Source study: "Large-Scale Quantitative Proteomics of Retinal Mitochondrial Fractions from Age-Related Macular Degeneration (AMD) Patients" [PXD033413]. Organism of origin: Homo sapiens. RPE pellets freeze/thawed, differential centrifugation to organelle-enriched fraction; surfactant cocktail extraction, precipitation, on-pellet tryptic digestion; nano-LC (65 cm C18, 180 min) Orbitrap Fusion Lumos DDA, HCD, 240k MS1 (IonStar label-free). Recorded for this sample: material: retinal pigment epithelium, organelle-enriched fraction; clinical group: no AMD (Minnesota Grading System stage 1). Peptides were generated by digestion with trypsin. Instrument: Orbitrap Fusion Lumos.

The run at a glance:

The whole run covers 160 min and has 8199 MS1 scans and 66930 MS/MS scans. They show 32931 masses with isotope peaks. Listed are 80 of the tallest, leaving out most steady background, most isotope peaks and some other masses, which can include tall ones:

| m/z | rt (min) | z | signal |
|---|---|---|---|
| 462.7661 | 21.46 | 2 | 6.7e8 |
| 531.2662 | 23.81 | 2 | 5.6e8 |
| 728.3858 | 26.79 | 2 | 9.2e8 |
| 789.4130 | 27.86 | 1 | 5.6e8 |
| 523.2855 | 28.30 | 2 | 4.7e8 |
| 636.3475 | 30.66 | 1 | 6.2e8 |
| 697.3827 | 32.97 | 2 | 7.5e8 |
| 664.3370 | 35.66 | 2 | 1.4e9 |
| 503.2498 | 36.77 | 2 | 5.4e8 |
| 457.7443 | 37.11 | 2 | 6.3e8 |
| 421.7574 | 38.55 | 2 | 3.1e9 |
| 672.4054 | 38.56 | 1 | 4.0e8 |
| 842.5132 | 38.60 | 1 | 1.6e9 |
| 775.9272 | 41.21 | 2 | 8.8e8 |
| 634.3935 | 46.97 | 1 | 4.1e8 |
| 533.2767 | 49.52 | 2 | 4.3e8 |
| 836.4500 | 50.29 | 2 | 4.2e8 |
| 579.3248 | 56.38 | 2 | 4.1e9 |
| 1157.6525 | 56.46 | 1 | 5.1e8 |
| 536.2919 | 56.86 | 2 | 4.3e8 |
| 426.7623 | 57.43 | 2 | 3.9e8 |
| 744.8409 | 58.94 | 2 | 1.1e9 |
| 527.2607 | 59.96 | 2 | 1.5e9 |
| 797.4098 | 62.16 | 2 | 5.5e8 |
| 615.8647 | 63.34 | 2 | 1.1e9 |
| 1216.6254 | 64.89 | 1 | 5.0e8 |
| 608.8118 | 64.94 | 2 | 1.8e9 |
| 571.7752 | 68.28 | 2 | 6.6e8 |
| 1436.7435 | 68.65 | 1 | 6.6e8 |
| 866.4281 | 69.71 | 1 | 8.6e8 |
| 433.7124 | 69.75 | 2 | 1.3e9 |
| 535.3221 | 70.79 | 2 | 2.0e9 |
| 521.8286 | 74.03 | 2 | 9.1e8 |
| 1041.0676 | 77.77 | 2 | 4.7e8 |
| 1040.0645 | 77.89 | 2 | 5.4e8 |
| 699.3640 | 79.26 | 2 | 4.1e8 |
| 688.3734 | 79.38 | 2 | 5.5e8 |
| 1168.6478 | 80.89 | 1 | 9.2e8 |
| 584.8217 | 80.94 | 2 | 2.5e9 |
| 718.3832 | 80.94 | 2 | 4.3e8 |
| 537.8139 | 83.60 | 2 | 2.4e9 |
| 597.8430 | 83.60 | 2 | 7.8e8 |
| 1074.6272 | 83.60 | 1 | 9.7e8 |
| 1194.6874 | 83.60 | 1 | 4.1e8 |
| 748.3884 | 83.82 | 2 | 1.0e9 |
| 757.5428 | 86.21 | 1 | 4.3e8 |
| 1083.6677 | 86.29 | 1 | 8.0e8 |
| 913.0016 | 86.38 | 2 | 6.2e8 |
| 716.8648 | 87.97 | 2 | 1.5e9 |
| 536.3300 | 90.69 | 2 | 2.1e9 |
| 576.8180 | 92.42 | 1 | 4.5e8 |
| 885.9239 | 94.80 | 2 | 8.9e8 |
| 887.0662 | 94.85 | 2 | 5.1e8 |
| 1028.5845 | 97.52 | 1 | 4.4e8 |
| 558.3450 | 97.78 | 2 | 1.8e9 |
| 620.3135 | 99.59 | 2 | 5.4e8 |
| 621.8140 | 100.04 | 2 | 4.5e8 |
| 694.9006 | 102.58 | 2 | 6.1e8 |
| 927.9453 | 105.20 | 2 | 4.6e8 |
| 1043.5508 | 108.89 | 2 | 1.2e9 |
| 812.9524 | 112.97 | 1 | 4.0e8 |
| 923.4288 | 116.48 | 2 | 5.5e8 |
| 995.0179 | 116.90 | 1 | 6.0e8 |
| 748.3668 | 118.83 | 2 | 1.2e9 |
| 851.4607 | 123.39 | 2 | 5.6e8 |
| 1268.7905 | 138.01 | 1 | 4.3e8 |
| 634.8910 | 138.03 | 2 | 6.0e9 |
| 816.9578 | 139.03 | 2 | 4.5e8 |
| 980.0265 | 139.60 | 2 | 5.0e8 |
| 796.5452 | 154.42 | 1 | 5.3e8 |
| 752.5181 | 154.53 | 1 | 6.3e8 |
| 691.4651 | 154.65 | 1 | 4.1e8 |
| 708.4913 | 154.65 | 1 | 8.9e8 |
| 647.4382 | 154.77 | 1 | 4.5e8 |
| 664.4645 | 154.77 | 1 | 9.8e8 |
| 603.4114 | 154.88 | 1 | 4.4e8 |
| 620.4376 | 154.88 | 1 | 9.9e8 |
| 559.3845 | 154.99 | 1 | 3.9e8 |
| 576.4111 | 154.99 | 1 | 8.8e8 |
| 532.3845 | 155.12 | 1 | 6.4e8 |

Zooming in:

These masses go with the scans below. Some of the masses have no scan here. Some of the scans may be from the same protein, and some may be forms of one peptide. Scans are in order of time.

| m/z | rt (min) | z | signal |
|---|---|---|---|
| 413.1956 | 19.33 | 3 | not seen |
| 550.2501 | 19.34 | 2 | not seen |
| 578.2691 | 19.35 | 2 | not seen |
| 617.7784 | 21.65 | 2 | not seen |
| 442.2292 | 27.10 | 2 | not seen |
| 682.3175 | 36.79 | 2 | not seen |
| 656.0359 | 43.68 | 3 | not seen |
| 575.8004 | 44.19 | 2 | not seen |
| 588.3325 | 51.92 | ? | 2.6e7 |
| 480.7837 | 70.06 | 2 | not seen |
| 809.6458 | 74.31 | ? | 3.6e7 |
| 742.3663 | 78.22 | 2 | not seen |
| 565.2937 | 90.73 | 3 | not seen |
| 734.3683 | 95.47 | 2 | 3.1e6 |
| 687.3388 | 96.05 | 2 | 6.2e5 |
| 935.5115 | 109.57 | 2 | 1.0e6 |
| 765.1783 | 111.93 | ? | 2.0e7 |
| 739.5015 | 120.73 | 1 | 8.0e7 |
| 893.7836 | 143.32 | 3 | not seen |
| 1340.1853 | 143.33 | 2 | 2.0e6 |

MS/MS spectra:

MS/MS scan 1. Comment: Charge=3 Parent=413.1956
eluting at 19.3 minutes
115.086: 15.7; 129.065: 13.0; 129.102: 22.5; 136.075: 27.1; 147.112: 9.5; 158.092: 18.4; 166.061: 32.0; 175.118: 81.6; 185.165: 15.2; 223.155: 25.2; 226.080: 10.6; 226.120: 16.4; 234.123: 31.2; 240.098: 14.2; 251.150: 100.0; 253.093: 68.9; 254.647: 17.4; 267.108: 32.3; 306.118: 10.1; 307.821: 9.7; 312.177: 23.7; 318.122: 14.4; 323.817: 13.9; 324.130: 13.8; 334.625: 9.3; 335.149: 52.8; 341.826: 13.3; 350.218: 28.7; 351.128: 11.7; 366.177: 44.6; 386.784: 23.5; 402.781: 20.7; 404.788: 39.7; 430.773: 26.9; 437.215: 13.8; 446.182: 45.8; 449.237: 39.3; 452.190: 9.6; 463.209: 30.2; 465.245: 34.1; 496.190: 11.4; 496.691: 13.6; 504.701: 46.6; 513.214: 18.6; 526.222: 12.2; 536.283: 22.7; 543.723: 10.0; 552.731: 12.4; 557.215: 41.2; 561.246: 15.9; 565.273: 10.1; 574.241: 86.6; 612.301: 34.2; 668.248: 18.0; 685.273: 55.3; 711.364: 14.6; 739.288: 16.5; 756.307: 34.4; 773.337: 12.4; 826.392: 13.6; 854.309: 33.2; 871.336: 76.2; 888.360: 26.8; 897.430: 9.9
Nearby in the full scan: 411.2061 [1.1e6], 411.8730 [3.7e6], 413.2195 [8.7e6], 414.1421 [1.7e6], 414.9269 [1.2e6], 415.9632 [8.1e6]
Assignments: y1-17 158.09, y1 175.12, a2 185.17, int LH-28 223.16, int QQ[Ammonia-loss] 240.10, int LH 251.15, int HD 253.09, y2-17 318.12, int HDA 324.13, y2 335.15, b3 350.22, int LHD 366.18, int LHDA 437.22, y3-17 446.18, int HDAQ 452.19, y3 463.21, b4 465.25, y8-17^2 504.70, y8^2 513.21, b5 536.28, y4-17 557.22, y9-17^2 561.25, y4 574.24, y5-17 685.27, y6-17 756.31, y6 773.34, y7-17 871.34, y7 888.36
Candidate: VLHDAQQ[Ammonia-loss]QC[Carbamidomethyl]R
Confidence: leaning
Could also be: VLHDAQQQ[Ammonia-loss]C[Carbamidomethyl]R (doubtful)
Source protein: 2-hydroxyacyl-CoA lyase 2 (ILVBL, A1L0T0), if the peptide is right

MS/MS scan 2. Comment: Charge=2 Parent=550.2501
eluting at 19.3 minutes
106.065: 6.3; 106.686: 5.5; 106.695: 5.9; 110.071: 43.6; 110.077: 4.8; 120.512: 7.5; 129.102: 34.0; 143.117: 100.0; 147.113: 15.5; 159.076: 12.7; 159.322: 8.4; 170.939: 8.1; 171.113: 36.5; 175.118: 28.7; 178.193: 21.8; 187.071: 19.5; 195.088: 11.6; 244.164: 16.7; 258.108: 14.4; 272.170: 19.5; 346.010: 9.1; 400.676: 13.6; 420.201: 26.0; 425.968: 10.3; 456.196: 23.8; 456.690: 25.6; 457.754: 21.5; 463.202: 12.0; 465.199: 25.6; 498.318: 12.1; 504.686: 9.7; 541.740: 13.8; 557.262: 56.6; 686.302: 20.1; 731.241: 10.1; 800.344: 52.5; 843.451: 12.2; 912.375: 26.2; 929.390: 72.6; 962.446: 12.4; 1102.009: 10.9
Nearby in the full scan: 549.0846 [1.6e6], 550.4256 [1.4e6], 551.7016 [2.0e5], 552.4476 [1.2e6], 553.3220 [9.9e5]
Assignments: H immonium 110.07, a2 143.12, b2 171.11, y1 175.12, y6^2 400.68, y3 420.20, y7-18^2 456.20, y7-17^2 456.69, b8^2 463.20, y7^2 465.20, prec-17^2 541.74, y4 557.26, y5 686.30, y6 800.34, y7-17 912.38, y7 929.39
Candidate: AVENEHMNR
Confidence: confident
Source protein: Vesicle transport through interaction with t-SNAREs homolog 1B (VTI1B, Q9UEU0)

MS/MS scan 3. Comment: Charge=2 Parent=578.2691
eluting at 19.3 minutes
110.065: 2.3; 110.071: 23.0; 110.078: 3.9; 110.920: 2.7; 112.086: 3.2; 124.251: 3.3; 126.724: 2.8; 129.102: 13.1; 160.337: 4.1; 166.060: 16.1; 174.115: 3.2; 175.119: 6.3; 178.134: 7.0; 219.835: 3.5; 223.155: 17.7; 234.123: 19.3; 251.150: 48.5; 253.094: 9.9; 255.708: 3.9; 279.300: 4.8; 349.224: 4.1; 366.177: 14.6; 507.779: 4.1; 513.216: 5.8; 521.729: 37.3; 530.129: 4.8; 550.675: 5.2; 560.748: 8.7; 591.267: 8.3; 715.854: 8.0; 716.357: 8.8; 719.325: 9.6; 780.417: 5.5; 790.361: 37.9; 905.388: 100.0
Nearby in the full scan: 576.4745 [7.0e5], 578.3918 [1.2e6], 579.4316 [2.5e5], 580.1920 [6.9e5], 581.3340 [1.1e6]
Assignments: H immonium 110.07, R-17 immonium 112.09, y1 175.12, a2 223.16, b2 251.15, int HD 253.09, b3 366.18, y8-17^2 513.22, y8^2 521.73, y4 591.27, y5 719.33, y6 790.36, y7 905.39
Candidate: LHDAQQQC[Carbamidomethyl]R
Confidence: confident
Source protein: 2-hydroxyacyl-CoA lyase 2 (ILVBL, A1L0T0)

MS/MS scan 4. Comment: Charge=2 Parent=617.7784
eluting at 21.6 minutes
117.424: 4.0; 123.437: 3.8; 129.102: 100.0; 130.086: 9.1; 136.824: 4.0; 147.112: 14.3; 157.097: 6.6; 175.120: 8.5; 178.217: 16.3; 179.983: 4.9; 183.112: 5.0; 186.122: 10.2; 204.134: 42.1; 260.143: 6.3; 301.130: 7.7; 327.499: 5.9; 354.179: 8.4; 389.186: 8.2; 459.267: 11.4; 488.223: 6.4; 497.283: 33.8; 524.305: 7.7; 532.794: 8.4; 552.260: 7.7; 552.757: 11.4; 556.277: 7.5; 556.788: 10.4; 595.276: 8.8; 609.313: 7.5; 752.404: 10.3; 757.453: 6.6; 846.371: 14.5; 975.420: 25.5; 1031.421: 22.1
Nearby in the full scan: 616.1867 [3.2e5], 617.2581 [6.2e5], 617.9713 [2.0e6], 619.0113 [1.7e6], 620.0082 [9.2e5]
Assignments: y1-18 129.10, y1-17 130.09, y1 147.11, y2-18 186.12, y2 204.13, b2 260.14, b3 389.19, y9^2 552.26, y5 595.28, y7 846.37, y8 975.42, b8 1031.42
Candidate: MKENHEFDGK
Confidence: confident
Source protein: Long-chain fatty acid transport protein 2 (SLC27A2, O14975)

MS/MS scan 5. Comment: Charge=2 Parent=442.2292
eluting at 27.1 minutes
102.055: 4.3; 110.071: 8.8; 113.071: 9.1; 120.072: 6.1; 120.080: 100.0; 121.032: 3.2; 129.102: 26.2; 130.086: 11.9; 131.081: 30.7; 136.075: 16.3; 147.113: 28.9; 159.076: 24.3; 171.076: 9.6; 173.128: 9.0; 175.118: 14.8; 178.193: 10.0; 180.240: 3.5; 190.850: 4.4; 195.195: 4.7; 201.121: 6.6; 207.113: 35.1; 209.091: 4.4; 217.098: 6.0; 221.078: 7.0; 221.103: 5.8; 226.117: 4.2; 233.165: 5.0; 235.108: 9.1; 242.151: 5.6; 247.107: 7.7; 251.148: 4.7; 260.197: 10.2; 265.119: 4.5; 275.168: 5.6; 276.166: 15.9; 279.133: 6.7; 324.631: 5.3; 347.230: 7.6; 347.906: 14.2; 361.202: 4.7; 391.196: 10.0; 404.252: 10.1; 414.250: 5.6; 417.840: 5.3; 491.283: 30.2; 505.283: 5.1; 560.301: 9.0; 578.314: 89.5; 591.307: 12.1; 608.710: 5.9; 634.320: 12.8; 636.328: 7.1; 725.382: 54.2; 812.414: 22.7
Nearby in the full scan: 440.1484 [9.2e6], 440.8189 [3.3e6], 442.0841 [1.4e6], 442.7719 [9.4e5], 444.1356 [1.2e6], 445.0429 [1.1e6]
Assignments: F immonium 120.08, y1-18 129.10, y1-17 130.09, a2 131.08, y1 147.11, b2 159.08, int SL-28 173.13, int SL 201.12, int SF-28 207.11, int SF-18 217.10, int SF 235.11, y2 260.20, y3 347.23, y4 404.25, y5 491.28, y6-18 560.30, y6 578.31, y7 725.38, y8 812.41
Candidate: ASFSSGSLK
Confidence: confident

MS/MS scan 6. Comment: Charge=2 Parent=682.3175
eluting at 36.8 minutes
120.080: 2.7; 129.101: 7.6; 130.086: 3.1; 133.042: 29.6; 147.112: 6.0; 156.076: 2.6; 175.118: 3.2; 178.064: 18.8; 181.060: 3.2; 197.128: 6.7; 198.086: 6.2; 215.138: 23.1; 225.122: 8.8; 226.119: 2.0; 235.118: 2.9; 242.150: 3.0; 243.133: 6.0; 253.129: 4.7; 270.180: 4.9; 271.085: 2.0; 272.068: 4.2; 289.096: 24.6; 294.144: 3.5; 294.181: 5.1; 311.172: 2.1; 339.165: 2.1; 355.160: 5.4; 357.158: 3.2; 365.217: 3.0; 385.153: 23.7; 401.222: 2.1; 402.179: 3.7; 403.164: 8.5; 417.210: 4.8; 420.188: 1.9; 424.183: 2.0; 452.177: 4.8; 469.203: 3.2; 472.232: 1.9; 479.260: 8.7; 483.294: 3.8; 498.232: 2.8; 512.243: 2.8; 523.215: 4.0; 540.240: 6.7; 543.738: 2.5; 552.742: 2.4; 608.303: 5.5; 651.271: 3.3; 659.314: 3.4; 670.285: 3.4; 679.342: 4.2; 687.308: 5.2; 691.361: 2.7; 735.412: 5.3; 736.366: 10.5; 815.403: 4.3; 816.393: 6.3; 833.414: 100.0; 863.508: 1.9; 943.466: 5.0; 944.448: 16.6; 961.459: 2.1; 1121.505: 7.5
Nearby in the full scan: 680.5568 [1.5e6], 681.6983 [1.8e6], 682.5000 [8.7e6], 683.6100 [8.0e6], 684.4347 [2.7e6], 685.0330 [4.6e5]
Assignments: y1-18 129.10, y1-17 130.09, C(cam) immonium 133.04, y1 147.11, int LE-28 215.14, int LE-18 225.12, int LE 243.13, b2-18 271.09, b2-17 272.07, b2 289.10, b3-17 385.15, b3 402.18, int C[Carbamidomethyl]LE 403.16, y6^2 417.21, b5 659.31, y5-18 687.31, y6-18 815.40, y6-17 816.39, y6 833.41, y7-18 944.45
Candidate: QC[Carbamidomethyl]LEKEENWK
Confidence: confident
Source protein: Mitogen-activated protein kinase kinase kinase 19 (MAP3K19, Q56UN5)

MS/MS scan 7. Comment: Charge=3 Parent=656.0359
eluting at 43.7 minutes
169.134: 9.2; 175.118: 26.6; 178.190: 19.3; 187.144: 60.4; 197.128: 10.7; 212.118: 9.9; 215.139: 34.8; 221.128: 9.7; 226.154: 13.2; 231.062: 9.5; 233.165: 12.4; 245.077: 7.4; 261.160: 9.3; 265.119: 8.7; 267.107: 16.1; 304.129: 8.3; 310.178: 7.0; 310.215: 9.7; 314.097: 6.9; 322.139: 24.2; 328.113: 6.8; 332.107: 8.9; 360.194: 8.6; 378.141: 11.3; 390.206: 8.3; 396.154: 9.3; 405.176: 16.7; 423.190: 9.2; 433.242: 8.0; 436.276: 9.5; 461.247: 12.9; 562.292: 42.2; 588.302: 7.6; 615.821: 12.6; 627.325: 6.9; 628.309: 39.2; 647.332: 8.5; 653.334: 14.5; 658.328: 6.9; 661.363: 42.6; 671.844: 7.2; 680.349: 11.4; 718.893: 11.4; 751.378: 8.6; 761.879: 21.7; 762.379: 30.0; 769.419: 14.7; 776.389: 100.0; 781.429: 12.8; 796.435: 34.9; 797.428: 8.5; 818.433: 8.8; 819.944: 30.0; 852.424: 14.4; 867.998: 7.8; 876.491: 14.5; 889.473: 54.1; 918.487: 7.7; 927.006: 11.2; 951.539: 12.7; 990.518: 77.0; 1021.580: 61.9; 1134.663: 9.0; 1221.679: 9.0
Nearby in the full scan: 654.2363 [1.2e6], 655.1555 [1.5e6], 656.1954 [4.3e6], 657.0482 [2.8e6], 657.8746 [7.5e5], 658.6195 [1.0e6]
Assignments: a2 187.14, b2-18 197.13, b2 215.14, b3-18 310.22, y8-17^2 390.21, y14^2 718.89, y15^2 769.42, y8 796.44, b16^2 818.43, y16^2 819.94, y17^2 876.49, y18-17^2 918.49, y18^2 927.01, y10 1021.58, y11 1134.66, y12 1221.68
Candidate: LTLTTSQSLPKPSSHGLAK
Confidence: confident
Source protein: Hyccin (HYCC1, Q9BYI3)

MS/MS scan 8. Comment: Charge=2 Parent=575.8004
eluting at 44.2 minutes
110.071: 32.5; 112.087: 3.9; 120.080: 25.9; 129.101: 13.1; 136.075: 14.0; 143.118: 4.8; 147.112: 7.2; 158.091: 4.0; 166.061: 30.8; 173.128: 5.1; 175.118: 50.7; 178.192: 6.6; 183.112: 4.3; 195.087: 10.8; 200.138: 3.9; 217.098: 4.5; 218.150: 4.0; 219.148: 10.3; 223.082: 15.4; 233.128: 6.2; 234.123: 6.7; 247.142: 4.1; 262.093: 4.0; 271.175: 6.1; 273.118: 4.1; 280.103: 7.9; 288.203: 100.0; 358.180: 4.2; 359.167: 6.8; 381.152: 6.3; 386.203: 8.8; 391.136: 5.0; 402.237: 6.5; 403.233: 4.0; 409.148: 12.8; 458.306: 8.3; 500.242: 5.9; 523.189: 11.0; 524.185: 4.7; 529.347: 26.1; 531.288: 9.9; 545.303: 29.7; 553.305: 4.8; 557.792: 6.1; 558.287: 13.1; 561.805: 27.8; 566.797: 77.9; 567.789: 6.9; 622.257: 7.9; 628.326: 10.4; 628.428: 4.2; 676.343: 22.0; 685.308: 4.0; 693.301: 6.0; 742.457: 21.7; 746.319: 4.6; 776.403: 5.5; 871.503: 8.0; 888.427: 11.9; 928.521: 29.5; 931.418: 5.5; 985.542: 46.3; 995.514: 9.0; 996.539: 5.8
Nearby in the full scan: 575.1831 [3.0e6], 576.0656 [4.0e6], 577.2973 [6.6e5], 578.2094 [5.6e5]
Assignments: H immonium 110.07, R-17 immonium 112.09, y1-17 158.09, b1 166.06, y1 175.12, a2 195.09, b2 223.08, b3-18 262.09, y2-17 271.18, b3 280.10, y2 288.20, a4 381.15, b4-18 391.14, b4 409.15, y4 458.31, b5 523.19, y5 529.35, prec-18^2 566.80, b6 622.26, b7 693.30, y7 742.46, b8-18 746.32, y8 871.50, y9 928.52, y10 985.54
Candidate: [Formyl]-HGGENVAAVLR
Confidence: fairly confident
Source protein: 2-hydroxyacyl-CoA lyase 2 (ILVBL, A1L0T0)

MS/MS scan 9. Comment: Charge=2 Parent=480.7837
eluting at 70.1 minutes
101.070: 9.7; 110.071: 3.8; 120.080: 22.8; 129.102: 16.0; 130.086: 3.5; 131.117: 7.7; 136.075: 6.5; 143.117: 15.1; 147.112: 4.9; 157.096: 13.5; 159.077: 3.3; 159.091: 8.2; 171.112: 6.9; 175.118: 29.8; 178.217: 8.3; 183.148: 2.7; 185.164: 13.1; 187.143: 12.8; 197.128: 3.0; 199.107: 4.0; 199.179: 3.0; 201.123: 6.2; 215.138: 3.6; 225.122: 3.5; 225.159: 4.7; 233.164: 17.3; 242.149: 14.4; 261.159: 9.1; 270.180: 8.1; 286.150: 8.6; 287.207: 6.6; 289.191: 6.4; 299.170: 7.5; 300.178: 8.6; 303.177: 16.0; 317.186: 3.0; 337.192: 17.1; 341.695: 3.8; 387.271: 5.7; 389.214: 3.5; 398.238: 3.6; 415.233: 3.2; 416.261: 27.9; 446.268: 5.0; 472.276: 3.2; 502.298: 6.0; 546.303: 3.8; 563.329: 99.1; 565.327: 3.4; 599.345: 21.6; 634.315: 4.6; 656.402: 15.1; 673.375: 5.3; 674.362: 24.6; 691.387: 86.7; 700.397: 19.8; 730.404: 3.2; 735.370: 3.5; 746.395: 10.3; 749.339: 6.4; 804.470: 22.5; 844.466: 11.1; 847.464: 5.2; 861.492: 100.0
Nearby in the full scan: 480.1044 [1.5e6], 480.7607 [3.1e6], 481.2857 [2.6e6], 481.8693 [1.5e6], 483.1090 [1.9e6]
Assignments: Q immonium 101.07, F immonium 120.08, a2 129.10, int GL-28 143.12, b2 157.10, int GL 171.11, y1 175.12, int FL-28 233.16, int LQ 242.15, int FL 261.16, b3 270.18, y2-17 286.15, int GLQ 299.17, y2 303.18, b4 398.24, y3 416.26, int LQFL 502.30, y4-17 546.30, y4 563.33, y5-17 674.36, y5 691.39, y6 804.47, y7-17 844.47, y7 861.49
Candidate: VGLQFLQR
Confidence: confident
Source protein: Sterol 26-hydroxylase, mitochondrial (CYP27A1, Q02318)

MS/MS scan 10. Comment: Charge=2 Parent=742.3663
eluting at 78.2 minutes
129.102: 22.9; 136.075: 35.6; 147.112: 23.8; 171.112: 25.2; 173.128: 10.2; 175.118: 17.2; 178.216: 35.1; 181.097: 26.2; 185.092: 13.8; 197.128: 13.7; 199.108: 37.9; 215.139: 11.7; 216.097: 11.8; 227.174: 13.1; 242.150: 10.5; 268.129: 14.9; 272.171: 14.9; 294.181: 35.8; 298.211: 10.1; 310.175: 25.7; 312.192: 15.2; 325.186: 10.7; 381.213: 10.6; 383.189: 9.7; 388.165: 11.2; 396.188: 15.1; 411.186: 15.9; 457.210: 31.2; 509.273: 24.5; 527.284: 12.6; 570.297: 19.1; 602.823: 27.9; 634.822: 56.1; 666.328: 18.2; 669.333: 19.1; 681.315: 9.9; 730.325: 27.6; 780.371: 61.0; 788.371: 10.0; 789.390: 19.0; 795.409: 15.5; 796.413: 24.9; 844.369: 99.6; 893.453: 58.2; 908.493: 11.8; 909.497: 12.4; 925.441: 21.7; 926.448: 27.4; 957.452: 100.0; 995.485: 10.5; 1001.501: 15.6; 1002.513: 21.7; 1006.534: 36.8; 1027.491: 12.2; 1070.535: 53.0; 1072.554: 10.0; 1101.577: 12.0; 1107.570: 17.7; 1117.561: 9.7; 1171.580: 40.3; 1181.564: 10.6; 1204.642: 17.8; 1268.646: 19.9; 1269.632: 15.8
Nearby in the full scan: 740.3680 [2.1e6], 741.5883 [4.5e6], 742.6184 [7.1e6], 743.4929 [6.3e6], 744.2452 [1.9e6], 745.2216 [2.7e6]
Assignments: y1-18 129.10, Y immonium 136.08, y1 147.11, int PT-28 171.11, int PT-18 181.10, int SP 185.09, int TL-18 197.13, int PT 199.11, int TL 215.14, b3 216.10, int LL 227.17, int PTL-18 294.18, y2 310.18, int PTL 312.19, int LNC[Carbamidomethyl] 388.17, b5-18 396.19, y3 457.21, b6-18 509.27, b6 527.28, y4 570.30, y10-64^2 602.82, y10^2 634.82, y5-64 666.33, y11-18^2 669.33, y5 730.33, y6-64 780.37, y6 844.37, y7-64 893.45, y7 957.45, y8-64 1006.53, y8 1070.54, y9 1171.58, y10-64 1204.64, y10 1268.65
Candidate: AGSPTLLNC[Carbamidomethyl]LM[Oxidation]YK
Confidence: confident
Source protein: Dolichyl-diphosphooligosaccharide--protein glycosyltransferase subunit STT3B (STT3B, Q8TCJ2)

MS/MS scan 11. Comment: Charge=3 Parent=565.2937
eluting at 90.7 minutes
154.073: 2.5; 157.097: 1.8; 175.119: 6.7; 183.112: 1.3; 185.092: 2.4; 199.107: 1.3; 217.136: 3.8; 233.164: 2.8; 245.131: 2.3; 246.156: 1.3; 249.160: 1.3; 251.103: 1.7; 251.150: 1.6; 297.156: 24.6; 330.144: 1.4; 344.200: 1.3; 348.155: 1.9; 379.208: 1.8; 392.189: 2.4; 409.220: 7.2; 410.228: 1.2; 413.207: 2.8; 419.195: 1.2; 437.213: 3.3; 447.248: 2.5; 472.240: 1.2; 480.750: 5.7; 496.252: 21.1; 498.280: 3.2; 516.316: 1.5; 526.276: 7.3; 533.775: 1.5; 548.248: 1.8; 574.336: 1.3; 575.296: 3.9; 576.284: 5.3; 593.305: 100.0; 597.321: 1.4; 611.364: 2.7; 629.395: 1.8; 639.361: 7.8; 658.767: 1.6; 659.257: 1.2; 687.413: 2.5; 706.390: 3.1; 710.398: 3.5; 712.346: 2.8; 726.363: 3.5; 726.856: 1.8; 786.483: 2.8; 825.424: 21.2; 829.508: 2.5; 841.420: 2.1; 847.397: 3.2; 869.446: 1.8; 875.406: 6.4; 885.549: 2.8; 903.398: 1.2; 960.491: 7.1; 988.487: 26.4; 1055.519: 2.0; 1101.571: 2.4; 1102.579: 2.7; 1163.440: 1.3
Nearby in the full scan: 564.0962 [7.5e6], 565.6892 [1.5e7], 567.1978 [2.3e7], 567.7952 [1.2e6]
Assignments: int PS-28 157.10, y1 175.12, int PS 185.09, a2 233.16, y2 246.16, int SY 251.10, int HI 251.15, y5^2 297.16, int PSY-18 330.14, int PSY 348.16, int QHI 379.21, y3-17 392.19, y3 409.22, int PSYA 419.20, int HIAD 437.21, y4 496.25, a4 498.28, b4 526.28, y5-18 575.30, y5 593.31, a5 611.36, b5 639.36, y6 706.39, b6 710.40, b7 825.42, y7 869.45, a8 960.49, b8 988.49, y9 1055.52, b9 1101.57, b9 13C 1102.58
Candidate: LFQHIADYLPSYAR
Confidence: confident
Source protein: Long-chain fatty acid transport protein 2 (SLC27A2, O14975)

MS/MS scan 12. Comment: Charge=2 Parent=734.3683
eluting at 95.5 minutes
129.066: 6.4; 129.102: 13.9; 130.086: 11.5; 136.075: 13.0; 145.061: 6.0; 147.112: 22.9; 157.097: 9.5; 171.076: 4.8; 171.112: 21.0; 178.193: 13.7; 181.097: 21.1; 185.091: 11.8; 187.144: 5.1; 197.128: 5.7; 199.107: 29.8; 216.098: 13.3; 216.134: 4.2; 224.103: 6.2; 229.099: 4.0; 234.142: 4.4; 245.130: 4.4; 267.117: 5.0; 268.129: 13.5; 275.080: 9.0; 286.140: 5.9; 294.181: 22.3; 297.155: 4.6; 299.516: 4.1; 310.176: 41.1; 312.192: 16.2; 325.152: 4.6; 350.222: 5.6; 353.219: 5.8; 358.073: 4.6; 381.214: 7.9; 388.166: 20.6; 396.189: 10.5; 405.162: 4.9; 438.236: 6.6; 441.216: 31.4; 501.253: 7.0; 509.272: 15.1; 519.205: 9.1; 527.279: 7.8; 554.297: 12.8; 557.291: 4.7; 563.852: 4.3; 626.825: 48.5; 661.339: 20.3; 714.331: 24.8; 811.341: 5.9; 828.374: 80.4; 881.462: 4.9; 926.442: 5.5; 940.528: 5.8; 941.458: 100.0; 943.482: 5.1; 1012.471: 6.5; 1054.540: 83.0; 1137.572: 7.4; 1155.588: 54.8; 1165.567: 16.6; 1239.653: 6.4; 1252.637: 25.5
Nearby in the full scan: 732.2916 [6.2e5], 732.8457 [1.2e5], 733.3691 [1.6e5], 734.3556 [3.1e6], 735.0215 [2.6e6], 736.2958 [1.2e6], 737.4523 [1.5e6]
Relative to scan 10, the neutral mass is about 16.00 Da lighter. Shared peaks include that scan's b3, b6, y1 and y2. Shifted by that mass: that scan's y3 to 441.22, y4 to 554.30, y5 to 714.33, y6 to 828.37, y7 to 941.46.
Assignments: b2 129.07, y1-18 129.10, y1-17 130.09, Y immonium 136.08, int GS 145.06, y1 147.11, int SP-28 157.10, int PT-28 171.11, int PT-18 181.10, int SP 185.09, int PT 199.11, b3 216.10, int LM 245.13, int SPT-18 268.13, int NC[Carbamidomethyl] 275.08, int SPT 286.14, int PTL-18 294.18, y2 310.18, int PTL 312.19, int LNC[Carbamidomethyl] 388.17, b5-18 396.19, int C[Carbamidomethyl]LM 405.16, y3 441.22, b6-18 509.27, int NC[Carbamidomethyl]LM 519.21, b6 527.28, y4 554.30, y10^2 626.83, y11-18^2 661.34, y5 714.33, y6-17 811.34, y6 828.37, y7 941.46, y8 1054.54, y9-18 1137.57, y9 1155.59, y10 1252.64
Candidate: AGSPTLLNC[Carbamidomethyl]LMYK
Confidence: confident
Source protein: Dolichyl-diphosphooligosaccharide--protein glycosyltransferase subunit STT3B (STT3B, Q8TCJ2)

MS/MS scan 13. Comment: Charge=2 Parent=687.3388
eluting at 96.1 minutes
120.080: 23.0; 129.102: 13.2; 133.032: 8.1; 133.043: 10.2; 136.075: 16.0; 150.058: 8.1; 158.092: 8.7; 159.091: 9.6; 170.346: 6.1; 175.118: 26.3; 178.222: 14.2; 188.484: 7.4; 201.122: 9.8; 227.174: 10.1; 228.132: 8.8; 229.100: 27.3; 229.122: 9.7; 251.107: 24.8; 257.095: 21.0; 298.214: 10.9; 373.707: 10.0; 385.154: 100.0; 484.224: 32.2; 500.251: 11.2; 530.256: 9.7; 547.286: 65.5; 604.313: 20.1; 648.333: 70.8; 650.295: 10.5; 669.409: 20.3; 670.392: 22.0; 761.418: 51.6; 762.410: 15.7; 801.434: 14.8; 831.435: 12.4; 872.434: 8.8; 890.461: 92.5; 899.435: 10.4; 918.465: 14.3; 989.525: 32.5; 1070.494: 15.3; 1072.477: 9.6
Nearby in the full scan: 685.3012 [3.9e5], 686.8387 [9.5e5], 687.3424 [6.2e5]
Assignments: y1-17 158.09, y1 175.12, a2 229.10, b2 257.10, b3 385.15, b4 484.22, y5-17 530.26, y5 547.29, y6 648.33, y7 761.42, y8 890.46, y9 989.53
Candidate: C[Pyro-carbamidomethyl]IQVEITPTSSR
Confidence: leaning
Source protein: Hyccin (HYCC1, Q9BYI3), if the peptide is right

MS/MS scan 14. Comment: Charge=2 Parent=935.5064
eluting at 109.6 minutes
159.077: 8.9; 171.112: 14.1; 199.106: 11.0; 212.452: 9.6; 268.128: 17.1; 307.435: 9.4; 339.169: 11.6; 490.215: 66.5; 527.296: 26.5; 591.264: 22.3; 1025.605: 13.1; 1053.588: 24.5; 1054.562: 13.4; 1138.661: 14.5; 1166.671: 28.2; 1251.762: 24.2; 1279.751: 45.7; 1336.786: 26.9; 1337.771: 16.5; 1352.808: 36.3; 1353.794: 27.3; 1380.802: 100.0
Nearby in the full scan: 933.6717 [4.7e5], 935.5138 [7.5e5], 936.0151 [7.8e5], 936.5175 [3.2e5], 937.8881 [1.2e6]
Assignments: int SA 159.08, int LG 171.11, int TP 199.11, y5 490.22, b10^2 527.30, y6 591.26, b10 1053.59, b11 1166.67, a12 1251.76, b12 1279.75, a13 1352.81, b13 1380.80
Candidate: RPLMVLGSQALLTPTSAD
Confidence: tentative
Source protein: 2-hydroxyacyl-CoA lyase 2 (ILVBL, A1L0T0), if the peptide is right

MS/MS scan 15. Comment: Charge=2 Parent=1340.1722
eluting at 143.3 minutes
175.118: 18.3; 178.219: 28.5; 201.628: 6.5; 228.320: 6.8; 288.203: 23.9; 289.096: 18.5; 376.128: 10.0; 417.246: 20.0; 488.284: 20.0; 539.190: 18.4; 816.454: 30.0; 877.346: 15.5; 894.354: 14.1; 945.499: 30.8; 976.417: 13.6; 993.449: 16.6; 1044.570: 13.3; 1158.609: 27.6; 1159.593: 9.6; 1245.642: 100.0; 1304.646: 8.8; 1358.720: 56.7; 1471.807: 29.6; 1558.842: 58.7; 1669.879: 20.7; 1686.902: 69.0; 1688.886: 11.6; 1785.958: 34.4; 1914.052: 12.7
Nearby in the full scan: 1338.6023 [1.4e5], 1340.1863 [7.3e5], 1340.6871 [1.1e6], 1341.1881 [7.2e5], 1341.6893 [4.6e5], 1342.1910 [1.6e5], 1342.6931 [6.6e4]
Assignments: y1 175.12, y2 288.20, int C[Carbamidomethyl]Q 289.10, int SC[Carbamidomethyl]Q 376.13, y3 417.25, y4 488.28, b4 539.19, y7 816.45, b7-17 877.35, y8 945.50, b8-17 976.42, b8 993.45, y9 1044.57, y10 1158.61, y11 1245.64, y12 1358.72, y13 1471.81, y14 1558.84, y15-17 1669.88, y15 1686.90, y16 1785.96, y17 1914.05
Candidate: YSC[Carbamidomethyl]QLNQVQSLISNVESQLAEIR
Confidence: confident

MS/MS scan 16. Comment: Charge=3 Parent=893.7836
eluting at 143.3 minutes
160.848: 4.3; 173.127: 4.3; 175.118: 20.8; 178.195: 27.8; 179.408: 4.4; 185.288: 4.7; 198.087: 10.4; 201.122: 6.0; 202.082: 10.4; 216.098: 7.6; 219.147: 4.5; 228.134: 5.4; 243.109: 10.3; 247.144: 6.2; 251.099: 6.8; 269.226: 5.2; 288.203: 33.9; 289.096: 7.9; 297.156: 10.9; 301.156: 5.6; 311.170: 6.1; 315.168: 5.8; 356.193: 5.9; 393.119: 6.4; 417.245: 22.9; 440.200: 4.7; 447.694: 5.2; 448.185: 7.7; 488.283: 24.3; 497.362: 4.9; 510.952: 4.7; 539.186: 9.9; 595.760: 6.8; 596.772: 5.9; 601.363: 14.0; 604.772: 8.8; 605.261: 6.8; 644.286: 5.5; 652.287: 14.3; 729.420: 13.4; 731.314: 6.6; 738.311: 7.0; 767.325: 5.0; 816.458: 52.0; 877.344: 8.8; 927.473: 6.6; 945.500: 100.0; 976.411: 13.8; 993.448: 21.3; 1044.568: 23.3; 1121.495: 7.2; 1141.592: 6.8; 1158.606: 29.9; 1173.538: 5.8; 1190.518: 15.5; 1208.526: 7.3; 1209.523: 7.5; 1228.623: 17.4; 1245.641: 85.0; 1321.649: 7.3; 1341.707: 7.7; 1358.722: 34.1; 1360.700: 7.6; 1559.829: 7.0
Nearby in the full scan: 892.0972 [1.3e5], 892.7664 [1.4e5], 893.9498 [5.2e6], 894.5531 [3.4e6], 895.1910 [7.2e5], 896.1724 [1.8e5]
Same neutral mass as scan 15, at another charge and at about the same time. Shared peaks include that scan's y3, y4, y7, y8, y9, y10, y11 and y12.
Assignments: int SL-28 173.13, y1 175.12, int QS-18 198.09, int SL 201.12, int SN 202.08, int QS 216.10, int LN 228.13, int NQ 243.11, b2 251.10, y2 288.20, int C[Carbamidomethyl]Q 289.10, int QLN 356.19, b3-18 393.12, y3 417.25, y4 488.28, b4 539.19, y5 601.36, b5 652.29, y6 729.42, y7 816.46, b7-17 877.34, y8-18 927.47, y8 945.50, b8-17 976.41, b8 993.45, y9 1044.57, b9 1121.50, y10-17 1141.59, y10 1158.61, b10-18 1190.52, b10 1208.53, b10 13C 1209.52, y11-17 1228.62, y11 1245.64, y12-17 1341.71, y12 1358.72
Candidate: YSC[Carbamidomethyl]QLNQVQSLISNVESQLAEIR
Confidence: confident

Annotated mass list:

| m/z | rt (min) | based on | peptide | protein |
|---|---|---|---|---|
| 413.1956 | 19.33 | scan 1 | VLHDAQQ[Ammonia-loss]QC[Carbamidomethyl]R (uncertain) | ILVBL, if the peptide is right |
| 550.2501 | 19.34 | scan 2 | AVENEHMNR | VTI1B |
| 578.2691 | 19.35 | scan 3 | LHDAQQQC[Carbamidomethyl]R | ILVBL |
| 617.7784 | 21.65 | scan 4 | MKENHEFDGK | SLC27A2 |
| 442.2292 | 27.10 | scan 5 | ASFSSGSLK | - |
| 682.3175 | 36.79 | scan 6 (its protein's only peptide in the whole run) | QC[Carbamidomethyl]LEKEENWK | MAP3K19 (rests on one peptide) |
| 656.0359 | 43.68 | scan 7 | LTLTTSQSLPKPSSHGLAK | HYCC1 |
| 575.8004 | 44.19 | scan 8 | [Formyl]-HGGENVAAVLR | ILVBL |
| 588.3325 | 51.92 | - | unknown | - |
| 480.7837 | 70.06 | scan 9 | VGLQFLQR | CYP27A1 |
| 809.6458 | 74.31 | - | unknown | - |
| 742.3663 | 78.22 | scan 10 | AGSPTLLNC[Carbamidomethyl]LM[Oxidation]YK | STT3B |
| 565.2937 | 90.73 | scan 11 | LFQHIADYLPSYAR | SLC27A2 |
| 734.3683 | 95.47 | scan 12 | AGSPTLLNC[Carbamidomethyl]LMYK | STT3B |
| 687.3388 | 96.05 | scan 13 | C[Pyro-carbamidomethyl]IQVEITPTSSR (uncertain) | HYCC1, if the peptide is right |
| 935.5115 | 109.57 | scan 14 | RPLMVLGSQALLTPTSAD (uncertain) | ILVBL, if the peptide is right |
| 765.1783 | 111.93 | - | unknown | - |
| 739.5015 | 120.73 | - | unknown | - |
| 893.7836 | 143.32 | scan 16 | YSC[Carbamidomethyl]QLNQVQSLISNVESQLAEIR | - |
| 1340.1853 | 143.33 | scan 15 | YSC[Carbamidomethyl]QLNQVQSLISNVESQLAEIR | - |

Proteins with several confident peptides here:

- Scans 3 and 8: 2 peptides of 2-hydroxyacyl-CoA lyase 2 (ILVBL, A1L0T0). These scans cover residues 53-63 and 601-609 of its 632 residues. Scans 1 and 14 may belong here too.
- Scans 4 and 11: 2 peptides of Long-chain fatty acid transport protein 2 (SLC27A2, O14975). These scans cover residues 531-540 and 542-555 of its 620 residues.